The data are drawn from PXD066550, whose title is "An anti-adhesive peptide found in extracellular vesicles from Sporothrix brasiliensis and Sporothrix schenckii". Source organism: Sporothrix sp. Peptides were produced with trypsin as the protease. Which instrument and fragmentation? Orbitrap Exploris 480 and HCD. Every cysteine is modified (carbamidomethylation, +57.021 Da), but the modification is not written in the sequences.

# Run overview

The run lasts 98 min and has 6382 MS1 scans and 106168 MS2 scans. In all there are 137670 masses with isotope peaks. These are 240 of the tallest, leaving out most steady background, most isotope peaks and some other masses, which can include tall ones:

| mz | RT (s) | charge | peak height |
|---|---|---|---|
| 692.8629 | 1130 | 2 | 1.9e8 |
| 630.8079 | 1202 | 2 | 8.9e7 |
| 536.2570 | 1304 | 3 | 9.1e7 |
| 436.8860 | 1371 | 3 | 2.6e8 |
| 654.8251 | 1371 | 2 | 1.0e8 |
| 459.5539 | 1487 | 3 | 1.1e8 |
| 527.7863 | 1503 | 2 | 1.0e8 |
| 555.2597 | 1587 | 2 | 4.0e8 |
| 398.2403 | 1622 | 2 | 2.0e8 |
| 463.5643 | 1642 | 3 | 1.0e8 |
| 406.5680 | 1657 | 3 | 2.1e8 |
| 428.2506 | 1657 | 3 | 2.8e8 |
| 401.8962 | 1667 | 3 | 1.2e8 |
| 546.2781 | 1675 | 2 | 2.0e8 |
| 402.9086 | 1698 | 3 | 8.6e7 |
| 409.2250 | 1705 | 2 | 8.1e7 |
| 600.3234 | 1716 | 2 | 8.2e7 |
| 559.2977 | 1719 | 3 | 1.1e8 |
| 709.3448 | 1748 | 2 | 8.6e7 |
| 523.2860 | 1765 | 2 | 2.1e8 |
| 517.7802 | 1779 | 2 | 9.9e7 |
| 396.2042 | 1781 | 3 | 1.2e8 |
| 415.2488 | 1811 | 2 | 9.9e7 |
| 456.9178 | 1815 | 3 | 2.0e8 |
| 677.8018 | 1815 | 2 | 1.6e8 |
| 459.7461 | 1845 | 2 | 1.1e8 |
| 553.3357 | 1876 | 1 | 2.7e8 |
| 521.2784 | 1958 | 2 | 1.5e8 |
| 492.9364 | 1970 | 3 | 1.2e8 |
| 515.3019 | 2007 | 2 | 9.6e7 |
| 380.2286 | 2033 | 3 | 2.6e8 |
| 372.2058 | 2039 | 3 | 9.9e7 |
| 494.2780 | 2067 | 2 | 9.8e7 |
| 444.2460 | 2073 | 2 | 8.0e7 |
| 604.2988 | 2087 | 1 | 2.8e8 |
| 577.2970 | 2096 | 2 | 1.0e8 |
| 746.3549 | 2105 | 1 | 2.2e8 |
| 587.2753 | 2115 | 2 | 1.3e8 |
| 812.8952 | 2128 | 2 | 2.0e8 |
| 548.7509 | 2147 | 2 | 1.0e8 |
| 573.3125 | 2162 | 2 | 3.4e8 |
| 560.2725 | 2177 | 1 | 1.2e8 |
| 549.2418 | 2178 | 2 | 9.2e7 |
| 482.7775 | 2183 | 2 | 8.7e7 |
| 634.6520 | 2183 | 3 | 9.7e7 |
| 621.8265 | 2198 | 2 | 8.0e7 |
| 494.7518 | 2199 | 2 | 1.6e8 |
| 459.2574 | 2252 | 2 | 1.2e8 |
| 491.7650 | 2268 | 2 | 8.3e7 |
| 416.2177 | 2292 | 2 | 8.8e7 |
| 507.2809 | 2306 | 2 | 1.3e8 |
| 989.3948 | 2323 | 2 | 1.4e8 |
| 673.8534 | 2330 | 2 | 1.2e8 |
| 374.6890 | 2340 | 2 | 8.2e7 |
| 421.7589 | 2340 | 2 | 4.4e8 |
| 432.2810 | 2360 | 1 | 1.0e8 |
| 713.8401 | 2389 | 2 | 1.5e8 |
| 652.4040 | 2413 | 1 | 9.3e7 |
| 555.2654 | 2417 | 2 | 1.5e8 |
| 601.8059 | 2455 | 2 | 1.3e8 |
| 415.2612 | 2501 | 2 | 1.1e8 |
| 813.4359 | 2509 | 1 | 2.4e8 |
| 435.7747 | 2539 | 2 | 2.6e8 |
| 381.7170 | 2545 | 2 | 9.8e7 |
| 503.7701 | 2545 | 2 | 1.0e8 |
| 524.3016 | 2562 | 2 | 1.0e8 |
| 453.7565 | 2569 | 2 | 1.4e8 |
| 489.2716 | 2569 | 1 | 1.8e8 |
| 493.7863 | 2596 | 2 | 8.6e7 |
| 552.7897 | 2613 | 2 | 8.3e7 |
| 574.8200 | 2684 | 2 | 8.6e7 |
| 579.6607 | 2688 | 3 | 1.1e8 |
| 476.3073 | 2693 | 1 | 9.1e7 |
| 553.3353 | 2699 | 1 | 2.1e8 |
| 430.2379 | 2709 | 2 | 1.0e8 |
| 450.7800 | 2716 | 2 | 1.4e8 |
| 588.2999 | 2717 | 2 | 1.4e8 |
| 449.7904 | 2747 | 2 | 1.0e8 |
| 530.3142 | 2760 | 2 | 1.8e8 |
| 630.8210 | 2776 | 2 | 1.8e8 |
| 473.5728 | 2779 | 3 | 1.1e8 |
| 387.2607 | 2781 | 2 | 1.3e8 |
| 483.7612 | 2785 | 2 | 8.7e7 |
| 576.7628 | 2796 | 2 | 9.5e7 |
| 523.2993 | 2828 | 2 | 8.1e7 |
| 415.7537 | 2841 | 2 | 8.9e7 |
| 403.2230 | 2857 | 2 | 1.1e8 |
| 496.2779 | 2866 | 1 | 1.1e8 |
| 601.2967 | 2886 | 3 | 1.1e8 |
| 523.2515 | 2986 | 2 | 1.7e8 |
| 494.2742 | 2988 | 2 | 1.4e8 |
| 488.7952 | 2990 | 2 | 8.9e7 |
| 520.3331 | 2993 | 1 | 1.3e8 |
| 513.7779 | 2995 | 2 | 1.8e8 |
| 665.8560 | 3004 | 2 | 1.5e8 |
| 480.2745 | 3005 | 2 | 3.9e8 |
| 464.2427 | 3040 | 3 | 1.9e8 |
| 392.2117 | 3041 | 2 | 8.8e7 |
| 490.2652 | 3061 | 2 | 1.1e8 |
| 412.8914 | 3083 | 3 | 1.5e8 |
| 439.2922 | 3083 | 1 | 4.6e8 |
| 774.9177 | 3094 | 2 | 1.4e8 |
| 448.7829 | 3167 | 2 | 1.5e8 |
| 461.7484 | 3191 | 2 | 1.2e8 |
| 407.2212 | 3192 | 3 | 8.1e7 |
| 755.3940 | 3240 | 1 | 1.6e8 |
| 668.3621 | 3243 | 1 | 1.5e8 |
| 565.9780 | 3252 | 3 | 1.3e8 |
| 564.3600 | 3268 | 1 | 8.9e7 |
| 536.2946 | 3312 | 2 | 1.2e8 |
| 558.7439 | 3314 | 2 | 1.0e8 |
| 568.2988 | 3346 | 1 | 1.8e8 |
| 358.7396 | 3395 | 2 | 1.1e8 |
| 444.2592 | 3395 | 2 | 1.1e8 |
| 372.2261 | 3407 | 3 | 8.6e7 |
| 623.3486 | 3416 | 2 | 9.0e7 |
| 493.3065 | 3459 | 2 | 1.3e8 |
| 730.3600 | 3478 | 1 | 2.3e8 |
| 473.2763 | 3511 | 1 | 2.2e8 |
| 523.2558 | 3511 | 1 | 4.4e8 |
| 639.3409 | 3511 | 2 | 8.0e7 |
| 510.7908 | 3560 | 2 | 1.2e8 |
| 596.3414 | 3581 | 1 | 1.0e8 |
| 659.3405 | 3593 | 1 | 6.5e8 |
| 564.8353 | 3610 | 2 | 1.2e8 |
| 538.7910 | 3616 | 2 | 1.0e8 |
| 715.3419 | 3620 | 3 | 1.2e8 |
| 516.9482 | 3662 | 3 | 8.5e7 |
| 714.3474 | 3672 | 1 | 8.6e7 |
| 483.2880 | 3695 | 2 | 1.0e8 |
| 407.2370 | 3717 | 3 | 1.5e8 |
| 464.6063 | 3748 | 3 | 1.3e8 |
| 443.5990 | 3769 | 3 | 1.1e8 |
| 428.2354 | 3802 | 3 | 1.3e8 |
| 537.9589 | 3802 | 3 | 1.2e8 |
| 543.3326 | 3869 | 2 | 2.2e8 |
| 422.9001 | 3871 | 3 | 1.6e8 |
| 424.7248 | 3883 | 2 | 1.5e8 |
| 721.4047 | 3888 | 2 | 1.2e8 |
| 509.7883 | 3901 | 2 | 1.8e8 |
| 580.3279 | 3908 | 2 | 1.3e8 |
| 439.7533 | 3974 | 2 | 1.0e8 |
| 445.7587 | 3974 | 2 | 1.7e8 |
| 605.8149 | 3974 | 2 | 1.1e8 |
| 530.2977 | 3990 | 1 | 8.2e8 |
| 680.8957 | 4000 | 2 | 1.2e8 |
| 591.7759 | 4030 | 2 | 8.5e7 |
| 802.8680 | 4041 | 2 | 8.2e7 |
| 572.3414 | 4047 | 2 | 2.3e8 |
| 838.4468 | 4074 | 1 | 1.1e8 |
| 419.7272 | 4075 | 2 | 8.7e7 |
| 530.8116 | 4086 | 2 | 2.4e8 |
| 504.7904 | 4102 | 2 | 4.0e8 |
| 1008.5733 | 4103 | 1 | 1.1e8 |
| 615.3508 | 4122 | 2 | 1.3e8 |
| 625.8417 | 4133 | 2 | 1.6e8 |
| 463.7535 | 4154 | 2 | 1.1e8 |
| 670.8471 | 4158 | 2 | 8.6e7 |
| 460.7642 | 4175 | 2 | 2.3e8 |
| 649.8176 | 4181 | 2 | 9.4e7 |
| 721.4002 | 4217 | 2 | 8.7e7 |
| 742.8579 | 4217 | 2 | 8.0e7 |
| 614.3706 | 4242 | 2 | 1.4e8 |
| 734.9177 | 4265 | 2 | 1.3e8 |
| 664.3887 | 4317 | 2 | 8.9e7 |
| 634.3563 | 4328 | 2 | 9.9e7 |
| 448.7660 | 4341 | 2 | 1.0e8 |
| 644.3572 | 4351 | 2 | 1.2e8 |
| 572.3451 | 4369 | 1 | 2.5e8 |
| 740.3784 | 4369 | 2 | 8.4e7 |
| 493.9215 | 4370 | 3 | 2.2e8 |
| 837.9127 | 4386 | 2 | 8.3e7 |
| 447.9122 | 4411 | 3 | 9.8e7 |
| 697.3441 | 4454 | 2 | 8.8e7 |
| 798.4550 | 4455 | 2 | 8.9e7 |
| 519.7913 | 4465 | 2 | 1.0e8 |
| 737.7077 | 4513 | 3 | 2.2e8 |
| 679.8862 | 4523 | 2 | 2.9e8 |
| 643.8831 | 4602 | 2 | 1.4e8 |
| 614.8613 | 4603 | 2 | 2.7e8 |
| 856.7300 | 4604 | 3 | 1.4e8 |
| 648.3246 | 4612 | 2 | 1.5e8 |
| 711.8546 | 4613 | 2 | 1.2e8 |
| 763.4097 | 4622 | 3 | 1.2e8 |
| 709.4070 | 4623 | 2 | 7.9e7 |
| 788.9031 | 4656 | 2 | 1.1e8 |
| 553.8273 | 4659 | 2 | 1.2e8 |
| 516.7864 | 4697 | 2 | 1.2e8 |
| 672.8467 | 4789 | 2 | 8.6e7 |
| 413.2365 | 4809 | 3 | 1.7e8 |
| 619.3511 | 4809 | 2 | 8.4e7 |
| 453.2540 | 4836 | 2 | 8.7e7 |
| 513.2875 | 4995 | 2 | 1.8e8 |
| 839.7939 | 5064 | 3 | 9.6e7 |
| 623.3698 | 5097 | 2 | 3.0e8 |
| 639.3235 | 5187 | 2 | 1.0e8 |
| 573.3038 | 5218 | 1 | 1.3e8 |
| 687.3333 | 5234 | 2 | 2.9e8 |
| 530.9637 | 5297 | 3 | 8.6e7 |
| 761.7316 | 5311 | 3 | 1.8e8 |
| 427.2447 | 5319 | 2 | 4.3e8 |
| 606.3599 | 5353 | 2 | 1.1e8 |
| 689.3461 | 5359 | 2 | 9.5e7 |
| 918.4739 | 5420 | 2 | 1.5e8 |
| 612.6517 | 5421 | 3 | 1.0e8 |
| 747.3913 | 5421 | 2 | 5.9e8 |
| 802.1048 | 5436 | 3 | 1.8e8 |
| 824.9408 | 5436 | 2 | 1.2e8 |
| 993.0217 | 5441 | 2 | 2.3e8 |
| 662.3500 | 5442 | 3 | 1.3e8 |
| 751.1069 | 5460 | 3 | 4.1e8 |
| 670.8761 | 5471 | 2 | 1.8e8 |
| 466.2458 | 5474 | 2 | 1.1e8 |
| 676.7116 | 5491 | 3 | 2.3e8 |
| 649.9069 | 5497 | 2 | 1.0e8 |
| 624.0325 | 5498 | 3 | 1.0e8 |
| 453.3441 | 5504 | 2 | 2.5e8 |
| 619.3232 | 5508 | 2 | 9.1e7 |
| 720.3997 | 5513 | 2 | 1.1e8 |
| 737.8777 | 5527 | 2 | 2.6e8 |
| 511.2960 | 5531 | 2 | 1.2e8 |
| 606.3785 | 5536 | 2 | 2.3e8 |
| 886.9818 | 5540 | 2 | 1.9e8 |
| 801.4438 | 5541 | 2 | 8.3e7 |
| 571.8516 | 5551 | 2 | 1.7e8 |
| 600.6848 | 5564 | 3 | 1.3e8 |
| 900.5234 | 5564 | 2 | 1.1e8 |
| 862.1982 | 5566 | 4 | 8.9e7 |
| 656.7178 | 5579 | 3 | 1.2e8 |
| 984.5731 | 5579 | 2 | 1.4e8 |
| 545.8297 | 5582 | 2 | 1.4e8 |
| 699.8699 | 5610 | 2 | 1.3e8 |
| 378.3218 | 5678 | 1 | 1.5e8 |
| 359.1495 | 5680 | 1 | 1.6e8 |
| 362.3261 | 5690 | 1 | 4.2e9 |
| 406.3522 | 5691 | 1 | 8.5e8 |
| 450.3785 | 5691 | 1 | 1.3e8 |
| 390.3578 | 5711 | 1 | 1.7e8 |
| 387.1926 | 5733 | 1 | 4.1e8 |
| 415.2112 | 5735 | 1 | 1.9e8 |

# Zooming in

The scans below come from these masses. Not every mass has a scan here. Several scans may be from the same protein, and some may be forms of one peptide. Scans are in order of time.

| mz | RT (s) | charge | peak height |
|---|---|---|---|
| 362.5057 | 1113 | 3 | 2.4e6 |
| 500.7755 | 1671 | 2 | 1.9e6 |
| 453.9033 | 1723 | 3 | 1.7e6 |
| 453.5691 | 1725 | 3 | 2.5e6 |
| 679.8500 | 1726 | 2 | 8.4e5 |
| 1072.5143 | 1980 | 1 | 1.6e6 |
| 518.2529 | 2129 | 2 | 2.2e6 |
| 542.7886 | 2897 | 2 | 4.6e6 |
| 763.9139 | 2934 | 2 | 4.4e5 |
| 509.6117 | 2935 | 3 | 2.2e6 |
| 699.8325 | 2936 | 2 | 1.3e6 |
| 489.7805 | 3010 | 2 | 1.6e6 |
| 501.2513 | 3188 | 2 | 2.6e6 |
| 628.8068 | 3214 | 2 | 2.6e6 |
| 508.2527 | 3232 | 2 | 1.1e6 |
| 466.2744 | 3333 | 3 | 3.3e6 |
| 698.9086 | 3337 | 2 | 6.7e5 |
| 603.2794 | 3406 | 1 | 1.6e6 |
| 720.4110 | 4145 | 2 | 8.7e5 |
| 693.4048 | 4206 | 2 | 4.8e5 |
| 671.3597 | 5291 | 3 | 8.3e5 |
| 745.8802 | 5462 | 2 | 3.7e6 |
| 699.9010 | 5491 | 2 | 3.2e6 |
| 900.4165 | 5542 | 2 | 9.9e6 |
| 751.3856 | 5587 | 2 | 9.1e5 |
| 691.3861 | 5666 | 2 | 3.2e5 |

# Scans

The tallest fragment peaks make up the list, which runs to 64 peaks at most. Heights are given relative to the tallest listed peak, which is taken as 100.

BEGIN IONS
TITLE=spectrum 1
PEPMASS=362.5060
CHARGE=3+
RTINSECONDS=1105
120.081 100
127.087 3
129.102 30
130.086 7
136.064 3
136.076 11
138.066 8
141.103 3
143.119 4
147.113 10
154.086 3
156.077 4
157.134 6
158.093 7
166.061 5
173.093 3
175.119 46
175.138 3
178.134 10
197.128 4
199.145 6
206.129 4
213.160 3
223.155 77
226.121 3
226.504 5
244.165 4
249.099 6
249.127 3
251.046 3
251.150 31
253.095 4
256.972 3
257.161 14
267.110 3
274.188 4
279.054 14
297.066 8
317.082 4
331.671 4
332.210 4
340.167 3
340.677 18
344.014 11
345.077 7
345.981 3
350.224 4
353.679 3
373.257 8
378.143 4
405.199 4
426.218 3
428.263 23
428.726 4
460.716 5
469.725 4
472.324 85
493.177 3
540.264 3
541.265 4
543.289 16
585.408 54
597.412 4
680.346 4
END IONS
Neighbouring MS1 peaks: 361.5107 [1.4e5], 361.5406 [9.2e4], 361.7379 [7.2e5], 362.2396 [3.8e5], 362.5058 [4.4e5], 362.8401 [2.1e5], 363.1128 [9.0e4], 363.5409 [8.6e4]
Top candidate: FEEHDGPVR
Est. probability: 99%
Source protein: Coatomer subunit alpha (SEUCBS140593_002617, A0ABP0B881, Sporothrix eucalyptigena)
Fragment ions: 175.119 is y1 +R, 274.188 is y2 +V, 428.263 is y4 +GP, 543.289 is y5 +D, 680.346 is y6 +H, 340.677 is y6²⁺, 405.199 is y7²⁺ +E, 469.725 is y8²⁺ +E, 158.093 is y1-NH3, 257.161 is y2-NH3, 331.671 is y6-H2O²⁺, 460.716 is y8-H2O²⁺, 249.127 is a2, 120.081 is Imm-F

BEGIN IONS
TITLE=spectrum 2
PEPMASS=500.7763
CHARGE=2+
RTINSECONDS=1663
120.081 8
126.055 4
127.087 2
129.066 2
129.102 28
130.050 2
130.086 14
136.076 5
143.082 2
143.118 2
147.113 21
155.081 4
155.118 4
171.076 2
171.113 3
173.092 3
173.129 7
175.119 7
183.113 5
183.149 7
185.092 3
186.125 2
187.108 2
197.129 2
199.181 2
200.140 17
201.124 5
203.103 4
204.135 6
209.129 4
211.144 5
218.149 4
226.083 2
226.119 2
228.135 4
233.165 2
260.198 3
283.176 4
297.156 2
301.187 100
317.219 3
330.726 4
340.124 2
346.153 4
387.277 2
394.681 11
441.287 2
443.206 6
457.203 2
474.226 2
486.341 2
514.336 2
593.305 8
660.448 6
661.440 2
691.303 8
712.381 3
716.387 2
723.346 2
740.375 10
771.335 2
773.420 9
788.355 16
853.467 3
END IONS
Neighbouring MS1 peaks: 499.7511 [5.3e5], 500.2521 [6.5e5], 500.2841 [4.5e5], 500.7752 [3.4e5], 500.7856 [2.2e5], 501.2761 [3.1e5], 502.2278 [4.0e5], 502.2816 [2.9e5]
Top candidate: NLGANDVVAK
Est. probability: 99%
Source protein: a variant or close relative of Coatomer subunit alpha (SEUCBS140593_002617, A0ABP0B881, Sporothrix eucalyptigena)
Fragment ions: 147.113 is y1 +K, 218.149 is y2 +A, 317.219 is y3 +V, 716.387 is y7, 773.420 is y8 +G, 228.135 is b2 +NL, 129.102 is y1-H2O, 130.086 is y1-NH3, 201.124 is y2-NH3, 200.140 is a2

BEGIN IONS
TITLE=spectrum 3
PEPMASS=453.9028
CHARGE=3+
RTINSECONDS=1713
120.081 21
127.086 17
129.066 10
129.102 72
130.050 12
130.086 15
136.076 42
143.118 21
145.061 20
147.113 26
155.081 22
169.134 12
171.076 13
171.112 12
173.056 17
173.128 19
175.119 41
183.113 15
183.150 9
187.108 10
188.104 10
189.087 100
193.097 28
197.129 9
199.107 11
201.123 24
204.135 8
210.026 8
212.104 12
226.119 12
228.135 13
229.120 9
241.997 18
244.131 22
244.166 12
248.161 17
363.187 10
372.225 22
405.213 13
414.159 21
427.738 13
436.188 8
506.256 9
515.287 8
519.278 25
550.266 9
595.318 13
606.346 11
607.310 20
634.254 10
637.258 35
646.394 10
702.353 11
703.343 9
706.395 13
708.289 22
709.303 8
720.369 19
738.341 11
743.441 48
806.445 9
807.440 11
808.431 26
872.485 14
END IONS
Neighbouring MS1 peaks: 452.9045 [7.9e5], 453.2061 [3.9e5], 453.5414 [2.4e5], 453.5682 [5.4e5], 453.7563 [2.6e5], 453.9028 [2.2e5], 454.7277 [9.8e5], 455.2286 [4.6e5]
Top candidate: DGSGAVEPTELKR isolated at M+1
Est. probability: 80%
Source protein: Coatomer subunit alpha (SEUCBS140593_002617, A0ABP0B881, Sporothrix eucalyptigena), if the peptide is right
Fragment ions: 175.119 is y1 +R, 646.394 is y5, 743.441 is y6 +P, 372.225 is y6²⁺, 872.485 is y7 +E, 173.056 is b2 +DG, 427.738 is y7-H2O²⁺, 145.061 is a2

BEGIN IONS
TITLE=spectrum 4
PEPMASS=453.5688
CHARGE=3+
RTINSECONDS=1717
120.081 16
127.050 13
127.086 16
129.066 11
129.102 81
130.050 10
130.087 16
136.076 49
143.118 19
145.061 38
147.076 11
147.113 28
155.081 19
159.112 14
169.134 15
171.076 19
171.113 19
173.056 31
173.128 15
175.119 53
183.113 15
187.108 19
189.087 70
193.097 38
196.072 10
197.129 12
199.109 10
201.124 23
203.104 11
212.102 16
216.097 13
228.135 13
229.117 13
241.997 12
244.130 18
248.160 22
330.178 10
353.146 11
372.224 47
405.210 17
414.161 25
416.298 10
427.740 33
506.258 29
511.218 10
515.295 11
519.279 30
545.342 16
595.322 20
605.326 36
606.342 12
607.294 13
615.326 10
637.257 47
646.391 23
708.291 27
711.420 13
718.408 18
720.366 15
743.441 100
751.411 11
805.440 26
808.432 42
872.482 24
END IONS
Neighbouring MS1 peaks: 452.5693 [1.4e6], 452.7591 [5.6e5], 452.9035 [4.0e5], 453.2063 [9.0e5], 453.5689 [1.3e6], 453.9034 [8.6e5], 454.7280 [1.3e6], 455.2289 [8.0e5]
Top candidate: DGSGAVEPTELKR
Est. probability: 99%
Source protein: Coatomer subunit alpha (SEUCBS140593_002617, A0ABP0B881, Sporothrix eucalyptigena)
Fragment ions: 175.119 is y1 +R, 416.298 is y3 +LK, 545.342 is y4 +E, 646.391 is y5 +T, 743.441 is y6 +P, 372.224 is y6²⁺, 872.482 is y7 +E, 173.056 is b2 +DG, 427.740 is y7-H2O²⁺, 145.061 is a2, 216.097 is internal SGA, 228.135 is internal GAV

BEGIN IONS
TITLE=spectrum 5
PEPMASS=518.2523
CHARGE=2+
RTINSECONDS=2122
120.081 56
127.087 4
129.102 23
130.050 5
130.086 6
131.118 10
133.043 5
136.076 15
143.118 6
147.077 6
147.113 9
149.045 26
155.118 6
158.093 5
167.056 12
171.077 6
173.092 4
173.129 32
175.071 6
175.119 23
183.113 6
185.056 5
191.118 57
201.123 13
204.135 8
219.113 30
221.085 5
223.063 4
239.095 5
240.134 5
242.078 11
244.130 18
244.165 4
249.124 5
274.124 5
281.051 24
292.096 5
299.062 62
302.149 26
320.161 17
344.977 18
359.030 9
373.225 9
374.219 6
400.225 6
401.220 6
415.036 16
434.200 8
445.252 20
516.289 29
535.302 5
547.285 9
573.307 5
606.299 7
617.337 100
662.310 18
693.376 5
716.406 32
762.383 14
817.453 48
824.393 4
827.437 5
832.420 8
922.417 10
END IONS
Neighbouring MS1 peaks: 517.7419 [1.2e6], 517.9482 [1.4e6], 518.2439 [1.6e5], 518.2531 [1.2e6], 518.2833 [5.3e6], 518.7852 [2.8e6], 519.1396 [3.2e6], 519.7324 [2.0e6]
Top candidate: ICGVCEIGK
Est. probability: 90%
Source protein: Coatomer subunit alpha (SEUCBS140593_002617, A0ABP0B881, Sporothrix eucalyptigena)
Fragment ions: 147.113 is y1 +K, 204.135 is y2 +G, 606.299 is y5 +CEI, 762.383 is y7 +GV, 922.417 is y8 +C, 274.124 is b2 +IC, 129.102 is y1-H2O, 130.086 is y1-NH3, 133.043 is Imm-C(cam)

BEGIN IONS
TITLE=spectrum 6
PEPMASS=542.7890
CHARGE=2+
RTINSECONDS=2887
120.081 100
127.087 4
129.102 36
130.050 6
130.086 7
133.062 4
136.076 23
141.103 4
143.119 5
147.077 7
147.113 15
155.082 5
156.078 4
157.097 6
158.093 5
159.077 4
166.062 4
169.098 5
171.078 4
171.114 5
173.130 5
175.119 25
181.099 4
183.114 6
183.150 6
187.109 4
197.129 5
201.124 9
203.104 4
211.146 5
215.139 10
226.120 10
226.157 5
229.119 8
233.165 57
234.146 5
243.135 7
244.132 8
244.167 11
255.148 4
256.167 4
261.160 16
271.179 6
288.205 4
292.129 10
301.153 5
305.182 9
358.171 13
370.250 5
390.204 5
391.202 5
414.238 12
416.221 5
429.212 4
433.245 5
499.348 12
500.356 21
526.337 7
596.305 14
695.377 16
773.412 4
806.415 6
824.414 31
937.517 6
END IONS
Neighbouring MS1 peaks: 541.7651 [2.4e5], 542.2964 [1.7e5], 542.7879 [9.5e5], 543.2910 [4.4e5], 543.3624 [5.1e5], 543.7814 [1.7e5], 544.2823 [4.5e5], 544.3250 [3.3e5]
Top candidate: FLEVYQASK
Est. probability: 99%
Source protein: a variant or close relative of Coatomer subunit alpha (SEUCBS140593_002617, A0ABP0B881, Sporothrix eucalyptigena)
Fragment ions: 147.113 is y1 +K, 234.146 is y2 +S, 305.182 is y3 +A, 433.245 is y4 +Q, 596.305 is y5 +Y, 695.377 is y6 +V, 824.414 is y7 +E, 937.517 is y8 +L, 261.160 is b2 +FL, 390.204 is b3 +E, 129.102 is y1-H2O, 130.086 is y1-NH3, 416.221 is y4-NH3, 806.415 is y7-H2O, 233.165 is a2, 159.077 is internal AS, 201.124 is internal EV-CO, 215.139 is internal LE-CO, 229.119 is internal EV, 243.135 is internal LE, 292.129 is internal YQ, 391.202 is internal VYQ, 120.081 is Imm-F, 136.076 is Imm-Y

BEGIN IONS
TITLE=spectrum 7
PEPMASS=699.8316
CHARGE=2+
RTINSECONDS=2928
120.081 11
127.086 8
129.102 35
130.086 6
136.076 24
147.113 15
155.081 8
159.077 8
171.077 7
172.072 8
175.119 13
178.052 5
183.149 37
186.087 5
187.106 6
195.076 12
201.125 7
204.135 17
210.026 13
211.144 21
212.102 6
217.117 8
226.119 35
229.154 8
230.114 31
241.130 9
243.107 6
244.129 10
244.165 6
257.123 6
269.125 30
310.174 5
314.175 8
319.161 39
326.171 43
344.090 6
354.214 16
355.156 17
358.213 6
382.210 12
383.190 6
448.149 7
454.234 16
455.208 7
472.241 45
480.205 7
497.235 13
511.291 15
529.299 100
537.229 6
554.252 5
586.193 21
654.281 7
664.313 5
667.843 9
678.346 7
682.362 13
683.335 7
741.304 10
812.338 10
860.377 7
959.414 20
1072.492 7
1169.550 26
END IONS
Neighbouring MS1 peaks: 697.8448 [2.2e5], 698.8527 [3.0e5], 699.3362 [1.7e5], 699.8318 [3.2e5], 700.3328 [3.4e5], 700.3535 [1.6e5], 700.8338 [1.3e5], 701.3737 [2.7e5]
Top candidate: TQPLFASGGDDYK
Est. probability: 99%
Source protein: Coatomer subunit alpha (SEUCBS140593_002617, A0ABP0B881, Sporothrix eucalyptigena)
Fragment ions: 147.113 is y1 +K, 310.174 is y2 +Y, 654.281 is y6, 741.304 is y7 +S, 812.338 is y8 +A, 959.414 is y9 +F, 480.205 is y9²⁺, 1072.492 is y10 +L, 1169.550 is y11 +P, 230.114 is b2 +TQ, 129.102 is y1-H2O, 130.086 is y1-NH3, 212.102 is b2-H2O, 120.081 is Imm-F, 136.076 is Imm-Y

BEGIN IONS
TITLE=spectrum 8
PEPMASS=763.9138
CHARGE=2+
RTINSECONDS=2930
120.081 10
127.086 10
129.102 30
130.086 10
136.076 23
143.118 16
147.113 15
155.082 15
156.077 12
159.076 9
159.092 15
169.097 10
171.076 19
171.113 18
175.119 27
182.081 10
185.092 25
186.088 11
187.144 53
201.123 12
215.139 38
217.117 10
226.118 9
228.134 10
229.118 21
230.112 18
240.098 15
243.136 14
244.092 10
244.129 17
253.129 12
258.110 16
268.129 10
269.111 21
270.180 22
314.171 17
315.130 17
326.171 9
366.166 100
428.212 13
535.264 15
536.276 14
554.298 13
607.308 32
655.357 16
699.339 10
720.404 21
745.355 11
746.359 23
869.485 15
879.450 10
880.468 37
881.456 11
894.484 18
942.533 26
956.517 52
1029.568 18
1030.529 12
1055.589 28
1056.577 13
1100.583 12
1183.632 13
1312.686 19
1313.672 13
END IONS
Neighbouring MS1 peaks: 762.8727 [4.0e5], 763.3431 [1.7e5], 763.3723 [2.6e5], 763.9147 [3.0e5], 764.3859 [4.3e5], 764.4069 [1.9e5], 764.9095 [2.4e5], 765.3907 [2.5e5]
Top candidate: TLEQVSTLHETIR
Est. probability: 99%
Source protein: Coatomer subunit alpha (SEUCBS140593_002617, A0ABP0B881, Sporothrix eucalyptigena)
Fragment ions: 175.119 is y1 +R, 655.357 is y5, 869.485 is y7 +TL, 956.517 is y8 +S, 1055.589 is y9 +V, 1312.686 is y11 +EQ, 215.139 is b2 +TL, 326.171 is b3-H2O, 187.144 is a2

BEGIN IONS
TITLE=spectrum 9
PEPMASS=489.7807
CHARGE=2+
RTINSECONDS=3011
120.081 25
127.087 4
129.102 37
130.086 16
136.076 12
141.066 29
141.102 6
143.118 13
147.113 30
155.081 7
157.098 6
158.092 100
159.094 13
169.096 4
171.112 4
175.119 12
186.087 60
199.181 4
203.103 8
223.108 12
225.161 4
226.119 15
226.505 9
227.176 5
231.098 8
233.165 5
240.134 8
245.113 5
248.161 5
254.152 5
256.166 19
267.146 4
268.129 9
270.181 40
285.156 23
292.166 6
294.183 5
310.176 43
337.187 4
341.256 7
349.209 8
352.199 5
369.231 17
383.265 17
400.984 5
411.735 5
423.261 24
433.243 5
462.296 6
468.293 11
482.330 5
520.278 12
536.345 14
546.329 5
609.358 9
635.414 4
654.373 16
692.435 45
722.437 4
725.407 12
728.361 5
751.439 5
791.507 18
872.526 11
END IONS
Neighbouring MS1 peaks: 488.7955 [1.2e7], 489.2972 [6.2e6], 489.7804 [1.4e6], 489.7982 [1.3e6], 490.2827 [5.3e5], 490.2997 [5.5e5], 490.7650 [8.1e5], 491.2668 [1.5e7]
Top candidate: VGPAWVPPR
Est. probability: 99%
Source protein: Coatomer subunit alpha (SEUCBS140593_002617, A0ABP0B881, Sporothrix eucalyptigena)
Fragment ions: 175.119 is y1 +R, 369.231 is y3 +PP, 468.293 is y4 +V, 654.373 is y5 +W, 725.407 is y6 +A, 411.735 is y7²⁺ +P, 157.098 is b2 +VG, 254.152 is b3 +P, 158.092 is y1-NH3, 352.199 is y3-NH3, 129.102 is a2, 226.119 is internal GPA, 294.183 is internal VPP, 159.094 is Imm-W
Looks chimeric with: NAVGVIIYK, charge 2, m/z 488.80; its peaks: 147.113 is y1, 186.087 is b2, 285.156 is b3, 310.176 is y2, 423.261 is y3, 536.345 is y4, 635.414 is y5, 692.435 is y6, 791.507 is y7

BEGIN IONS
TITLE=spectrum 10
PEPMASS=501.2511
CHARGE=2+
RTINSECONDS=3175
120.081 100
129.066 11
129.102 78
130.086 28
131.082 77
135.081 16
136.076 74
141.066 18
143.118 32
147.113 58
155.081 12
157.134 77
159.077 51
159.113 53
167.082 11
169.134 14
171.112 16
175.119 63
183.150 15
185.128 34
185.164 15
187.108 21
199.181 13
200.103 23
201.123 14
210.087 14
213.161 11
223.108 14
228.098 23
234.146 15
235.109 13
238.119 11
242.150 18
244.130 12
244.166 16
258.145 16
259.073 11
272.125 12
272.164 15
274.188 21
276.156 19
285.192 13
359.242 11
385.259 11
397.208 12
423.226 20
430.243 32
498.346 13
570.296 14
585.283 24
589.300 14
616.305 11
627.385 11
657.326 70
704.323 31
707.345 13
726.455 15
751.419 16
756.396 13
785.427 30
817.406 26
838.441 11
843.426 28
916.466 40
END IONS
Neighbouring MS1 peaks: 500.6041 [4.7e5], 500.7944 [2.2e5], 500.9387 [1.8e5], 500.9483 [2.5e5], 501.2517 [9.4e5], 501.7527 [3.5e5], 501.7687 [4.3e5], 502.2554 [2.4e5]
Top candidate: GTSVSFFEK
Est. probability: 99%
Source protein: Coatomer subunit alpha (SEUCBS140593_002617, A0ABP0B881, Sporothrix eucalyptigena)
Fragment ions: 147.113 is y1 +K, 276.156 is y2 +E, 423.226 is y3 +F, 570.296 is y4 +F, 657.326 is y5 +S, 756.396 is y6 +V, 843.426 is y7 +S, 159.077 is b2 +GT, 129.102 is y1-H2O, 130.086 is y1-NH3, 258.145 is y2-H2O, 141.066 is b2-H2O, 228.098 is b3-H2O, 131.082 is a2, 120.081 is Imm-F

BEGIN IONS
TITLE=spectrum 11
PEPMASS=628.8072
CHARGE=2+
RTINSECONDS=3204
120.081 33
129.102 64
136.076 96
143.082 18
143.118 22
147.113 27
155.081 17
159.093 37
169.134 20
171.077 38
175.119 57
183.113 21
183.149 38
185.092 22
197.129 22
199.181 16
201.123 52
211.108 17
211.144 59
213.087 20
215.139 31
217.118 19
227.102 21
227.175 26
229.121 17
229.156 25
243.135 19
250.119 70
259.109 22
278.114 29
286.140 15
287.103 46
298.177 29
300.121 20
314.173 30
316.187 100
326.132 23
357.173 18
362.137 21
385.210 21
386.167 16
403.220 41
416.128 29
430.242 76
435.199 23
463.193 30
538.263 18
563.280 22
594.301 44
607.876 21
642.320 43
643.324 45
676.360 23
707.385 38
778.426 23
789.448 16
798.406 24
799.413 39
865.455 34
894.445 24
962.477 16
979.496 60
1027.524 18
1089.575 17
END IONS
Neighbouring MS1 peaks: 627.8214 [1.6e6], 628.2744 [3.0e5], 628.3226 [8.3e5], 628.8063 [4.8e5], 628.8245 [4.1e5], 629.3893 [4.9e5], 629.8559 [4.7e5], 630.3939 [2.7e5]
Top candidate: NYNSALSFANR
Est. probability: 99%
Source protein: Coatomer subunit alpha (SEUCBS140593_002617, A0ABP0B881, Sporothrix eucalyptigena)
Fragment ions: 175.119 is y1 +R, 594.301 is y5, 707.385 is y6 +L, 778.426 is y7 +A, 865.455 is y8 +S, 979.496 is y9 +N, 278.114 is b2 +NY, 962.477 is y9-NH3, 250.119 is a2, 120.081 is Imm-F, 136.076 is Imm-Y

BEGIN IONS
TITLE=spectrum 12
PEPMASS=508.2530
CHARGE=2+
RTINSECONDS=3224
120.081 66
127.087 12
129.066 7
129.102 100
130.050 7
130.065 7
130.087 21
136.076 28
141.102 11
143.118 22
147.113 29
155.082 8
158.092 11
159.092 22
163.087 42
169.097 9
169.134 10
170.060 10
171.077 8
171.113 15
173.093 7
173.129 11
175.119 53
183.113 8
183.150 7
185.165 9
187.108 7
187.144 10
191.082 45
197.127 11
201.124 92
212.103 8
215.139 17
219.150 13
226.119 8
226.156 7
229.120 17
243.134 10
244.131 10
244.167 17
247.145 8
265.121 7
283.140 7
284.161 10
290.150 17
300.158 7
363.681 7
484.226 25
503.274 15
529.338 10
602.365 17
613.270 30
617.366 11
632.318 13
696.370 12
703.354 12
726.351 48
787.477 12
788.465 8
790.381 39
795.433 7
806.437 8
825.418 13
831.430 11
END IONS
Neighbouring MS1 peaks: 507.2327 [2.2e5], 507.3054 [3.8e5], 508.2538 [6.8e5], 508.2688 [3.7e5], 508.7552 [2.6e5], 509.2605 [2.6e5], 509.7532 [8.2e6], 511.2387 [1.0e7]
Top candidate: (+43.01)-FVLEGHDR
Est. probability: 90%
Source protein: Coatomer subunit alpha (SEUCBS140593_002617, A0ABP0B881, Sporothrix eucalyptigena)
Fragment ions: 175.119 is y1 +R, 484.226 is y4 +GHD, 613.270 is y5 +E, 825.418 is y7 +VL, 191.082 is b1 +(+43.01)-F, 290.150 is b2 +V, 726.351 is b6, 363.681 is b6²⁺, 158.092 is y1-NH3, 163.087 is a1, 120.081 is Imm-F

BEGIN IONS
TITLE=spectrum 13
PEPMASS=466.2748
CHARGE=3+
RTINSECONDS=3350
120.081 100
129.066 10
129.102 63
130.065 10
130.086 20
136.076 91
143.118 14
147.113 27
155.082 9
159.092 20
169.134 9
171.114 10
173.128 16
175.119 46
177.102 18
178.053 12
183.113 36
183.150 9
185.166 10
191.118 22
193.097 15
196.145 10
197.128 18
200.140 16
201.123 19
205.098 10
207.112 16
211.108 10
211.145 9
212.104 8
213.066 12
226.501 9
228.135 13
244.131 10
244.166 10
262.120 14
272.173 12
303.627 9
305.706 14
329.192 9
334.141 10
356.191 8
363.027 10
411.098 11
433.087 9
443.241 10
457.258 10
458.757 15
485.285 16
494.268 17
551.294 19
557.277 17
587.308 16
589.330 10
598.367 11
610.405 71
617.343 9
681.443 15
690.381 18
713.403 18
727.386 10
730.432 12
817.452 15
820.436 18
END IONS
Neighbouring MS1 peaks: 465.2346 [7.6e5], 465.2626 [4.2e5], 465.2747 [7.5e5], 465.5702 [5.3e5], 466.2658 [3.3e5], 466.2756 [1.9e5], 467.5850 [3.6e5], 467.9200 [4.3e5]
Top candidate: QVGAVNFAPLKPR
Est. probability: 99%
Source protein: Coatomer subunit alpha (SEUCBS140593_002617, A0ABP0B881, Sporothrix eucalyptigena)
Fragment ions: 175.119 is y1 +R, 272.173 is y2 +P, 610.405 is y5 +PLK, 305.706 is y5²⁺, 681.443 is y6 +A, 228.135 is b2 +QV, 356.191 is b4 +GA, 211.108 is b2-NH3, 551.294 is b6-H2O, 200.140 is a2, 120.081 is Imm-F

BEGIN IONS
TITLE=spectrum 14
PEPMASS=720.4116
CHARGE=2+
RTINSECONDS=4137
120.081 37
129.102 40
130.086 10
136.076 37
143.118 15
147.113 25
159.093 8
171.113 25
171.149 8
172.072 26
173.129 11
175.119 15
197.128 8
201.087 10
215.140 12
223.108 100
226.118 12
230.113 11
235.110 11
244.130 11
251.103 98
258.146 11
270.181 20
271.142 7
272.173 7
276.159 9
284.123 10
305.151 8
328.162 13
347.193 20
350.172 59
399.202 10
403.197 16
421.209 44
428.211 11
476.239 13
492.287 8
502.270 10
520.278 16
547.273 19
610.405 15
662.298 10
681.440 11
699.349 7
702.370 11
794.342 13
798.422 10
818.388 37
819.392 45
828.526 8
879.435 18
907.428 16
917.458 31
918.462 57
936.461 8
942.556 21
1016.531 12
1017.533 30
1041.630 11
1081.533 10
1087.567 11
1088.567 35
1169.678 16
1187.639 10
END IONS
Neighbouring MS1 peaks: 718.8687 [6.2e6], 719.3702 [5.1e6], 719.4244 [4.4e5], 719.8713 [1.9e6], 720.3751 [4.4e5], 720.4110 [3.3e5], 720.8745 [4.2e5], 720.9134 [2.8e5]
Top candidate: (+43.01)-QVGAVNFAPLKPR
Est. probability: 40%
Source protein: Coatomer subunit alpha (SEUCBS140593_002617, A0ABP0B881, Sporothrix eucalyptigena), if the peptide is right
Fragment ions: 175.119 is y1 +R, 272.173 is y2 +P, 610.405 is y5 +PLK, 681.440 is y6 +A, 942.556 is y8 +NF, 1041.630 is y9 +V, 1169.678 is y11 +GA, 172.072 is b1 +(+43.01)-Q, 271.142 is b2 +V, 328.162 is b3 +G, 399.202 is b4 +A, 120.081 is Imm-F

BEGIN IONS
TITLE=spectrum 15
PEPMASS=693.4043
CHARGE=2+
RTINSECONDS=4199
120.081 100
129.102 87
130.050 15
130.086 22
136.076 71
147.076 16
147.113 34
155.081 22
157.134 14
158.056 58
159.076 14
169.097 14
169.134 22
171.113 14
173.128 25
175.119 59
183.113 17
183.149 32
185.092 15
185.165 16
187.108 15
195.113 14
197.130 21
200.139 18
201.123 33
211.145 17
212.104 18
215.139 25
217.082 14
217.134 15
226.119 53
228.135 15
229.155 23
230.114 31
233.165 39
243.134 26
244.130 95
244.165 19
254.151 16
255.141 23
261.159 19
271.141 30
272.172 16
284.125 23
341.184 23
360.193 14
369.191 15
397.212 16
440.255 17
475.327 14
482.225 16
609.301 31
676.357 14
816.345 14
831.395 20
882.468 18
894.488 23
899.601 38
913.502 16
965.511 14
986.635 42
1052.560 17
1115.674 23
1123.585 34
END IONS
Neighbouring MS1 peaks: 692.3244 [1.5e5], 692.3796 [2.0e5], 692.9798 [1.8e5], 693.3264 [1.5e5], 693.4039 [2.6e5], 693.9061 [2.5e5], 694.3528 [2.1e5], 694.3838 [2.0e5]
Top candidate: (+43.01)-NIESPTLLSLKK
Est. probability: 90%
Source protein: Coatomer subunit alpha (SEUCBS140593_002617, A0ABP0B881, Sporothrix eucalyptigena)
Fragment ions: 147.113 is y1 +K, 475.327 is y4 +SLK, 899.601 is y8, 986.635 is y9 +S, 1115.674 is y10 +E, 158.056 is b1 +(+43.01)-N, 271.141 is b2 +I, 129.102 is y1-H2O, 130.086 is y1-NH3

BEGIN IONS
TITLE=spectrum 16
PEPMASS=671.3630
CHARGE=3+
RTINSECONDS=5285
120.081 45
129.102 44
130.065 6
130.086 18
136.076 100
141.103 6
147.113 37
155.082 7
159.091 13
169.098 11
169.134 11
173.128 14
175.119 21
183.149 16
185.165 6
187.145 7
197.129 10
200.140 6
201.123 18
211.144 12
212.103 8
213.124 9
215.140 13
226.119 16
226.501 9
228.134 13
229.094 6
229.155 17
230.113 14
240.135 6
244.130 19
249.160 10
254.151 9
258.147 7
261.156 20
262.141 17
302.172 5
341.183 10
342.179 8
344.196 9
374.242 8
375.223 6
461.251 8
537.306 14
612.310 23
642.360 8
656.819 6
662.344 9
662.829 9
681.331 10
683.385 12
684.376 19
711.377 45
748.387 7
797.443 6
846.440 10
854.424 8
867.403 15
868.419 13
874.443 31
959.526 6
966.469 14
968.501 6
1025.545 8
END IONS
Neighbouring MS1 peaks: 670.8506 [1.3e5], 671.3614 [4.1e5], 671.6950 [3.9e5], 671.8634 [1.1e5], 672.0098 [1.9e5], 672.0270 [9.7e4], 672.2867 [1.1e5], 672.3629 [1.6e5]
Top candidate: ERPASAVYLNNLFYINK
Est. probability: 90%
Source protein: Coatomer subunit alpha (SEUCBS140593_002617, A0ABP0B881, Sporothrix eucalyptigena)
Fragment ions: 147.113 is y1 +K, 261.156 is y2 +N, 374.242 is y3 +I, 537.306 is y4 +Y, 684.376 is y5 +F, 797.443 is y6 +L, 1025.545 is y8 +NN, 612.310 is b6, 711.377 is b7 +V, 874.443 is b8 +Y, 129.102 is y1-H2O, 130.086 is y1-NH3, 244.130 is y2-NH3, 683.385 is a7, 141.103 is internal PA-CO, 169.098 is internal PA, 200.140 is internal LN-CO, 212.103 is internal ASA-H2O, 228.134 is internal LN, 229.094 is internal NN, 230.113 is internal ASA, 240.135 is internal SAV-H2O, 258.147 is internal SAV, 342.179 is internal LNN, 120.081 is Imm-F, 136.076 is Imm-Y

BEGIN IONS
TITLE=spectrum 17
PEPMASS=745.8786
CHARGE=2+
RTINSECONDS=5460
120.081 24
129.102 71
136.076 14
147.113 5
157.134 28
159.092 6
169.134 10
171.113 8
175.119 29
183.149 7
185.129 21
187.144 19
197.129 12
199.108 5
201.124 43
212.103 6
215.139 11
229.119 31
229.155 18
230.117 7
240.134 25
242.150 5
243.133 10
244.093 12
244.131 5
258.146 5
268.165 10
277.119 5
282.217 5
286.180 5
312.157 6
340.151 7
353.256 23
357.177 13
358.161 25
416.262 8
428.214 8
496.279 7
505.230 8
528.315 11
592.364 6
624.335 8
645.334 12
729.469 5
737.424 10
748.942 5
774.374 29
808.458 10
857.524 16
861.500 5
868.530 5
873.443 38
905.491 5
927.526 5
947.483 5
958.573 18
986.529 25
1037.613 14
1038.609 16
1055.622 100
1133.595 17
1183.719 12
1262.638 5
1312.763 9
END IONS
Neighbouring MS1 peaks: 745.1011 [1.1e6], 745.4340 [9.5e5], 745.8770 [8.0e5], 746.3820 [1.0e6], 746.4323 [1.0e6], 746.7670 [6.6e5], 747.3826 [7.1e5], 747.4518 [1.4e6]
Top candidate: DLEFLVENDLQR
Est. probability: 99%
Source protein: Coatomer subunit alpha (SEUCBS140593_002617, A0ABP0B881, Sporothrix eucalyptigena)
Fragment ions: 175.119 is y1 +R, 416.262 is y3 +LQ, 645.334 is y5 +ND, 774.374 is y6 +E, 873.443 is y7 +V, 986.529 is y8 +L, 1133.595 is y9 +F, 1262.638 is y10 +E, 229.119 is b2 +DL, 358.161 is b3 +E, 505.230 is b4 +F, 340.151 is b3-H2O, 201.124 is a2, 357.177 is internal DLQ, 120.081 is Imm-F

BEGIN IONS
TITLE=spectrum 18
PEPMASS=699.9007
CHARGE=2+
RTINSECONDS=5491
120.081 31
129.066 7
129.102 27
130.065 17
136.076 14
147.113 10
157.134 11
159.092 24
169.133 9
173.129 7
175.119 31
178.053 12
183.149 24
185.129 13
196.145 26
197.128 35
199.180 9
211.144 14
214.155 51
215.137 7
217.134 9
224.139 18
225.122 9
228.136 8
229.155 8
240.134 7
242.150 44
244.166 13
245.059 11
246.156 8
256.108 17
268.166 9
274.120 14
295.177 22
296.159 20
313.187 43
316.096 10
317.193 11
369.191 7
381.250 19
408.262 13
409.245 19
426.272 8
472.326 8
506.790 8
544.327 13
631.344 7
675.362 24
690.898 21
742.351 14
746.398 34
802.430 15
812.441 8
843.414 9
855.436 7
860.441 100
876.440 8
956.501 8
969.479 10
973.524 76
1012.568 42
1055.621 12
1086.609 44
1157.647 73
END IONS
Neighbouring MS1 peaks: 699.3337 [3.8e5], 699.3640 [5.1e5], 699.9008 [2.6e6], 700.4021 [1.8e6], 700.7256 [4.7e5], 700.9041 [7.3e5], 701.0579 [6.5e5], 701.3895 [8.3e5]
Top candidate: QLALLNAMNLAAR
Est. probability: 99%
Source protein: Coatomer subunit alpha (SEUCBS140593_002617, A0ABP0B881, Sporothrix eucalyptigena)
Fragment ions: 175.119 is y1 +R, 246.156 is y2 +A, 317.193 is y3 +A, 675.362 is y6 +MNL, 746.398 is y7 +A, 860.441 is y8 +N, 973.524 is y9 +L, 1086.609 is y10 +L, 1157.647 is y11 +A, 242.150 is b2 +QL, 313.187 is b3 +A, 426.272 is b4 +L, 843.414 is y8-NH3, 956.501 is y9-NH3, 224.139 is b2-H2O, 225.122 is b2-NH3, 295.177 is b3-H2O, 296.159 is b3-NH3, 408.262 is b4-H2O, 409.245 is b4-NH3, 214.155 is a2, 690.898 is p-H2O²⁺, 157.134 is internal LA-CO, 185.129 is internal LA, 228.136 is internal LN

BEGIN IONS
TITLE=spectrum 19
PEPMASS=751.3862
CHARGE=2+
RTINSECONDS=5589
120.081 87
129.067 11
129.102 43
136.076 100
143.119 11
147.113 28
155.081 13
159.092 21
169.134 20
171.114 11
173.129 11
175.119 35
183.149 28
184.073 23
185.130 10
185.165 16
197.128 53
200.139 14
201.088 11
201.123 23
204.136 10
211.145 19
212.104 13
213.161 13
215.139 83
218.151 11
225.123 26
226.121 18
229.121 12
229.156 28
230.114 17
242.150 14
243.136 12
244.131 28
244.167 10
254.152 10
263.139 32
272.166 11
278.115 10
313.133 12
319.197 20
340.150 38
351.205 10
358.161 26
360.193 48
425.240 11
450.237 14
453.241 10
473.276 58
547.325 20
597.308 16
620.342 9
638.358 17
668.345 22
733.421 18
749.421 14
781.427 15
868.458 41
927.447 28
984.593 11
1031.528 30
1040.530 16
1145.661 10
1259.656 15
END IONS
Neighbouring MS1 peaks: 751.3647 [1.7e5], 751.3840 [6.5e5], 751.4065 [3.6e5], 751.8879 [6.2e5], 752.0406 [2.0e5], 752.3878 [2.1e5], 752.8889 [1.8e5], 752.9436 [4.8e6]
Top candidate: EIDLYSLAFMTAK
Est. probability: 99%
Source protein: Coatomer subunit alpha (SEUCBS140593_002617, A0ABP0B881, Sporothrix eucalyptigena)
Fragment ions: 147.113 is y1 +K, 218.151 is y2 +A, 319.197 is y3 +T, 450.237 is y4 +M, 597.308 is y5 +F, 668.345 is y6 +A, 781.427 is y7 +L, 868.458 is y8 +S, 1031.528 is y9 +Y, 243.136 is b2 +EI, 358.161 is b3 +D, 129.102 is y1-H2O, 200.139 is y2-H2O, 201.123 is y2-NH3, 225.123 is b2-H2O, 340.150 is b3-H2O, 453.241 is b4-H2O, 215.139 is a2, 185.130 is internal LA, 120.081 is Imm-F, 136.076 is Imm-Y

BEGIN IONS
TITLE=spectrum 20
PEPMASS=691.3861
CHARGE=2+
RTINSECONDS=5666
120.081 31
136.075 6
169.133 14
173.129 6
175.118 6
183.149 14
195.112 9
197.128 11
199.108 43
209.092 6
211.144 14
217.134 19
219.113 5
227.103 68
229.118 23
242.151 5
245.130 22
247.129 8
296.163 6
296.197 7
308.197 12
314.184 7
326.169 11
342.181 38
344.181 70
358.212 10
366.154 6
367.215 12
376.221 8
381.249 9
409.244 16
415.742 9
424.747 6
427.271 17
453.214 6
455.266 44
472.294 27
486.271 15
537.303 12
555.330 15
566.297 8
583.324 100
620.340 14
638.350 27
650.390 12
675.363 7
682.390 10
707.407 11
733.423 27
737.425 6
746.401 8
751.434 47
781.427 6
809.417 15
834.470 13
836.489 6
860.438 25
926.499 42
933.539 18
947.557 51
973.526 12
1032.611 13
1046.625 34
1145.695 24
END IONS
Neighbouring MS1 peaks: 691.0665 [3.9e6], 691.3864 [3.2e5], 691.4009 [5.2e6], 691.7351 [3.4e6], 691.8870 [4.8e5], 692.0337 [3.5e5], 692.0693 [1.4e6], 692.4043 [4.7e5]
Against scan 18, this peptide measures about 17.03 Da lighter. Recurring here: scan 18's y1, y6, y7, y8 and y9. Shifted by that mass: that scan's b3 to 296.163, b4 to 409.244.
Top candidate: (-17.03)-QLALLNAMNLAAR
Est. probability: 90%
Source protein: Coatomer subunit alpha (SEUCBS140593_002617, A0ABP0B881, Sporothrix eucalyptigena)
Fragment ions: 175.118 is y1 +R, 675.363 is y6, 746.401 is y7 +A, 860.438 is y8 +N, 973.526 is y9 +L, 296.163 is b3 +(-17.03)-QLA, 409.244 is b4 +L, 707.407 is b7 +LNA, 197.128 is a2, 381.249 is a4, 682.390 is p-H2O²⁺

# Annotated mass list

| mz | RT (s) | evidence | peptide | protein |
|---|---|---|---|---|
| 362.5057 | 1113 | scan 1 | FEEHDGPVR | Coatomer subunit alpha (A0ABP0B881) |
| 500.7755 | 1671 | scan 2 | NLGANDVVAK | a variant or close relative of Coatomer subunit alpha (A0ABP0B881) |
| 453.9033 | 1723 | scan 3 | DGSGAVEPTELKR isolated at M+1 (uncertain) | Coatomer subunit alpha (A0ABP0B881), if the peptide is right |
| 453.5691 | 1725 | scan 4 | DGSGAVEPTELKR | Coatomer subunit alpha (A0ABP0B881) |
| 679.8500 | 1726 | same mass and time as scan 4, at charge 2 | DGSGAVEPTELKR | Coatomer subunit alpha (A0ABP0B881) |
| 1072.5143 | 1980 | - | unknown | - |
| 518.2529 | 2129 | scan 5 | ICGVCEIGK | Coatomer subunit alpha (A0ABP0B881) |
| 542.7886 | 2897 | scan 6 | FLEVYQASK | a variant or close relative of Coatomer subunit alpha (A0ABP0B881) |
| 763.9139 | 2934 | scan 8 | TLEQVSTLHETIR | Coatomer subunit alpha (A0ABP0B881) |
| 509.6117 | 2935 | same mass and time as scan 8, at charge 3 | TLEQVSTLHETIR | Coatomer subunit alpha (A0ABP0B881) |
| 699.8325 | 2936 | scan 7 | TQPLFASGGDDYK | Coatomer subunit alpha (A0ABP0B881) |
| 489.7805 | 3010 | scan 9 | VGPAWVPPR | Coatomer subunit alpha (A0ABP0B881) |
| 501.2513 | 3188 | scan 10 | GTSVSFFEK | Coatomer subunit alpha (A0ABP0B881) |
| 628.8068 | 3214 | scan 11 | NYNSALSFANR | Coatomer subunit alpha (A0ABP0B881) |
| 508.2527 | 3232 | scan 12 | (+43.01)-FVLEGHDR | Coatomer subunit alpha (A0ABP0B881) |
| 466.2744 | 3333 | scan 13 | QVGAVNFAPLKPR | Coatomer subunit alpha (A0ABP0B881) |
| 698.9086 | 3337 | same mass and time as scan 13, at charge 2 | QVGAVNFAPLKPR | Coatomer subunit alpha (A0ABP0B881) |
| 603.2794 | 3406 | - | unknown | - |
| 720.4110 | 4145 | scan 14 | (+43.01)-QVGAVNFAPLKPR (only a guess) | Coatomer subunit alpha (A0ABP0B881), if the peptide is right |
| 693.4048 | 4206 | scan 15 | (+43.01)-NIESPTLLSLKK | Coatomer subunit alpha (A0ABP0B881) |
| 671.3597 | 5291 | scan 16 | ERPASAVYLNNLFYINK | Coatomer subunit alpha (A0ABP0B881) |
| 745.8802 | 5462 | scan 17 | DLEFLVENDLQR | Coatomer subunit alpha (A0ABP0B881) |
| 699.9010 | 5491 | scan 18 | QLALLNAMNLAAR | Coatomer subunit alpha (A0ABP0B881) |
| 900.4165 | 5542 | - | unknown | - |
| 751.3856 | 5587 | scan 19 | EIDLYSLAFMTAK | Coatomer subunit alpha (A0ABP0B881) |
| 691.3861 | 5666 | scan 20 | (-17.03)-QLALLNAMNLAAR | Coatomer subunit alpha (A0ABP0B881) |

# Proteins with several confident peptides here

- Scans 1, 2, 4, 5, 6, 7, 8, 9, 10, 11, 12, 13, 15, 16, 17, 18, 19 and 20: 17 peptides of Coatomer subunit alpha (SEUCBS140593_002617, A0ABP0B881, Sporothrix eucalyptigena) or of its close relatives. Scans 3 and 14 may belong here too.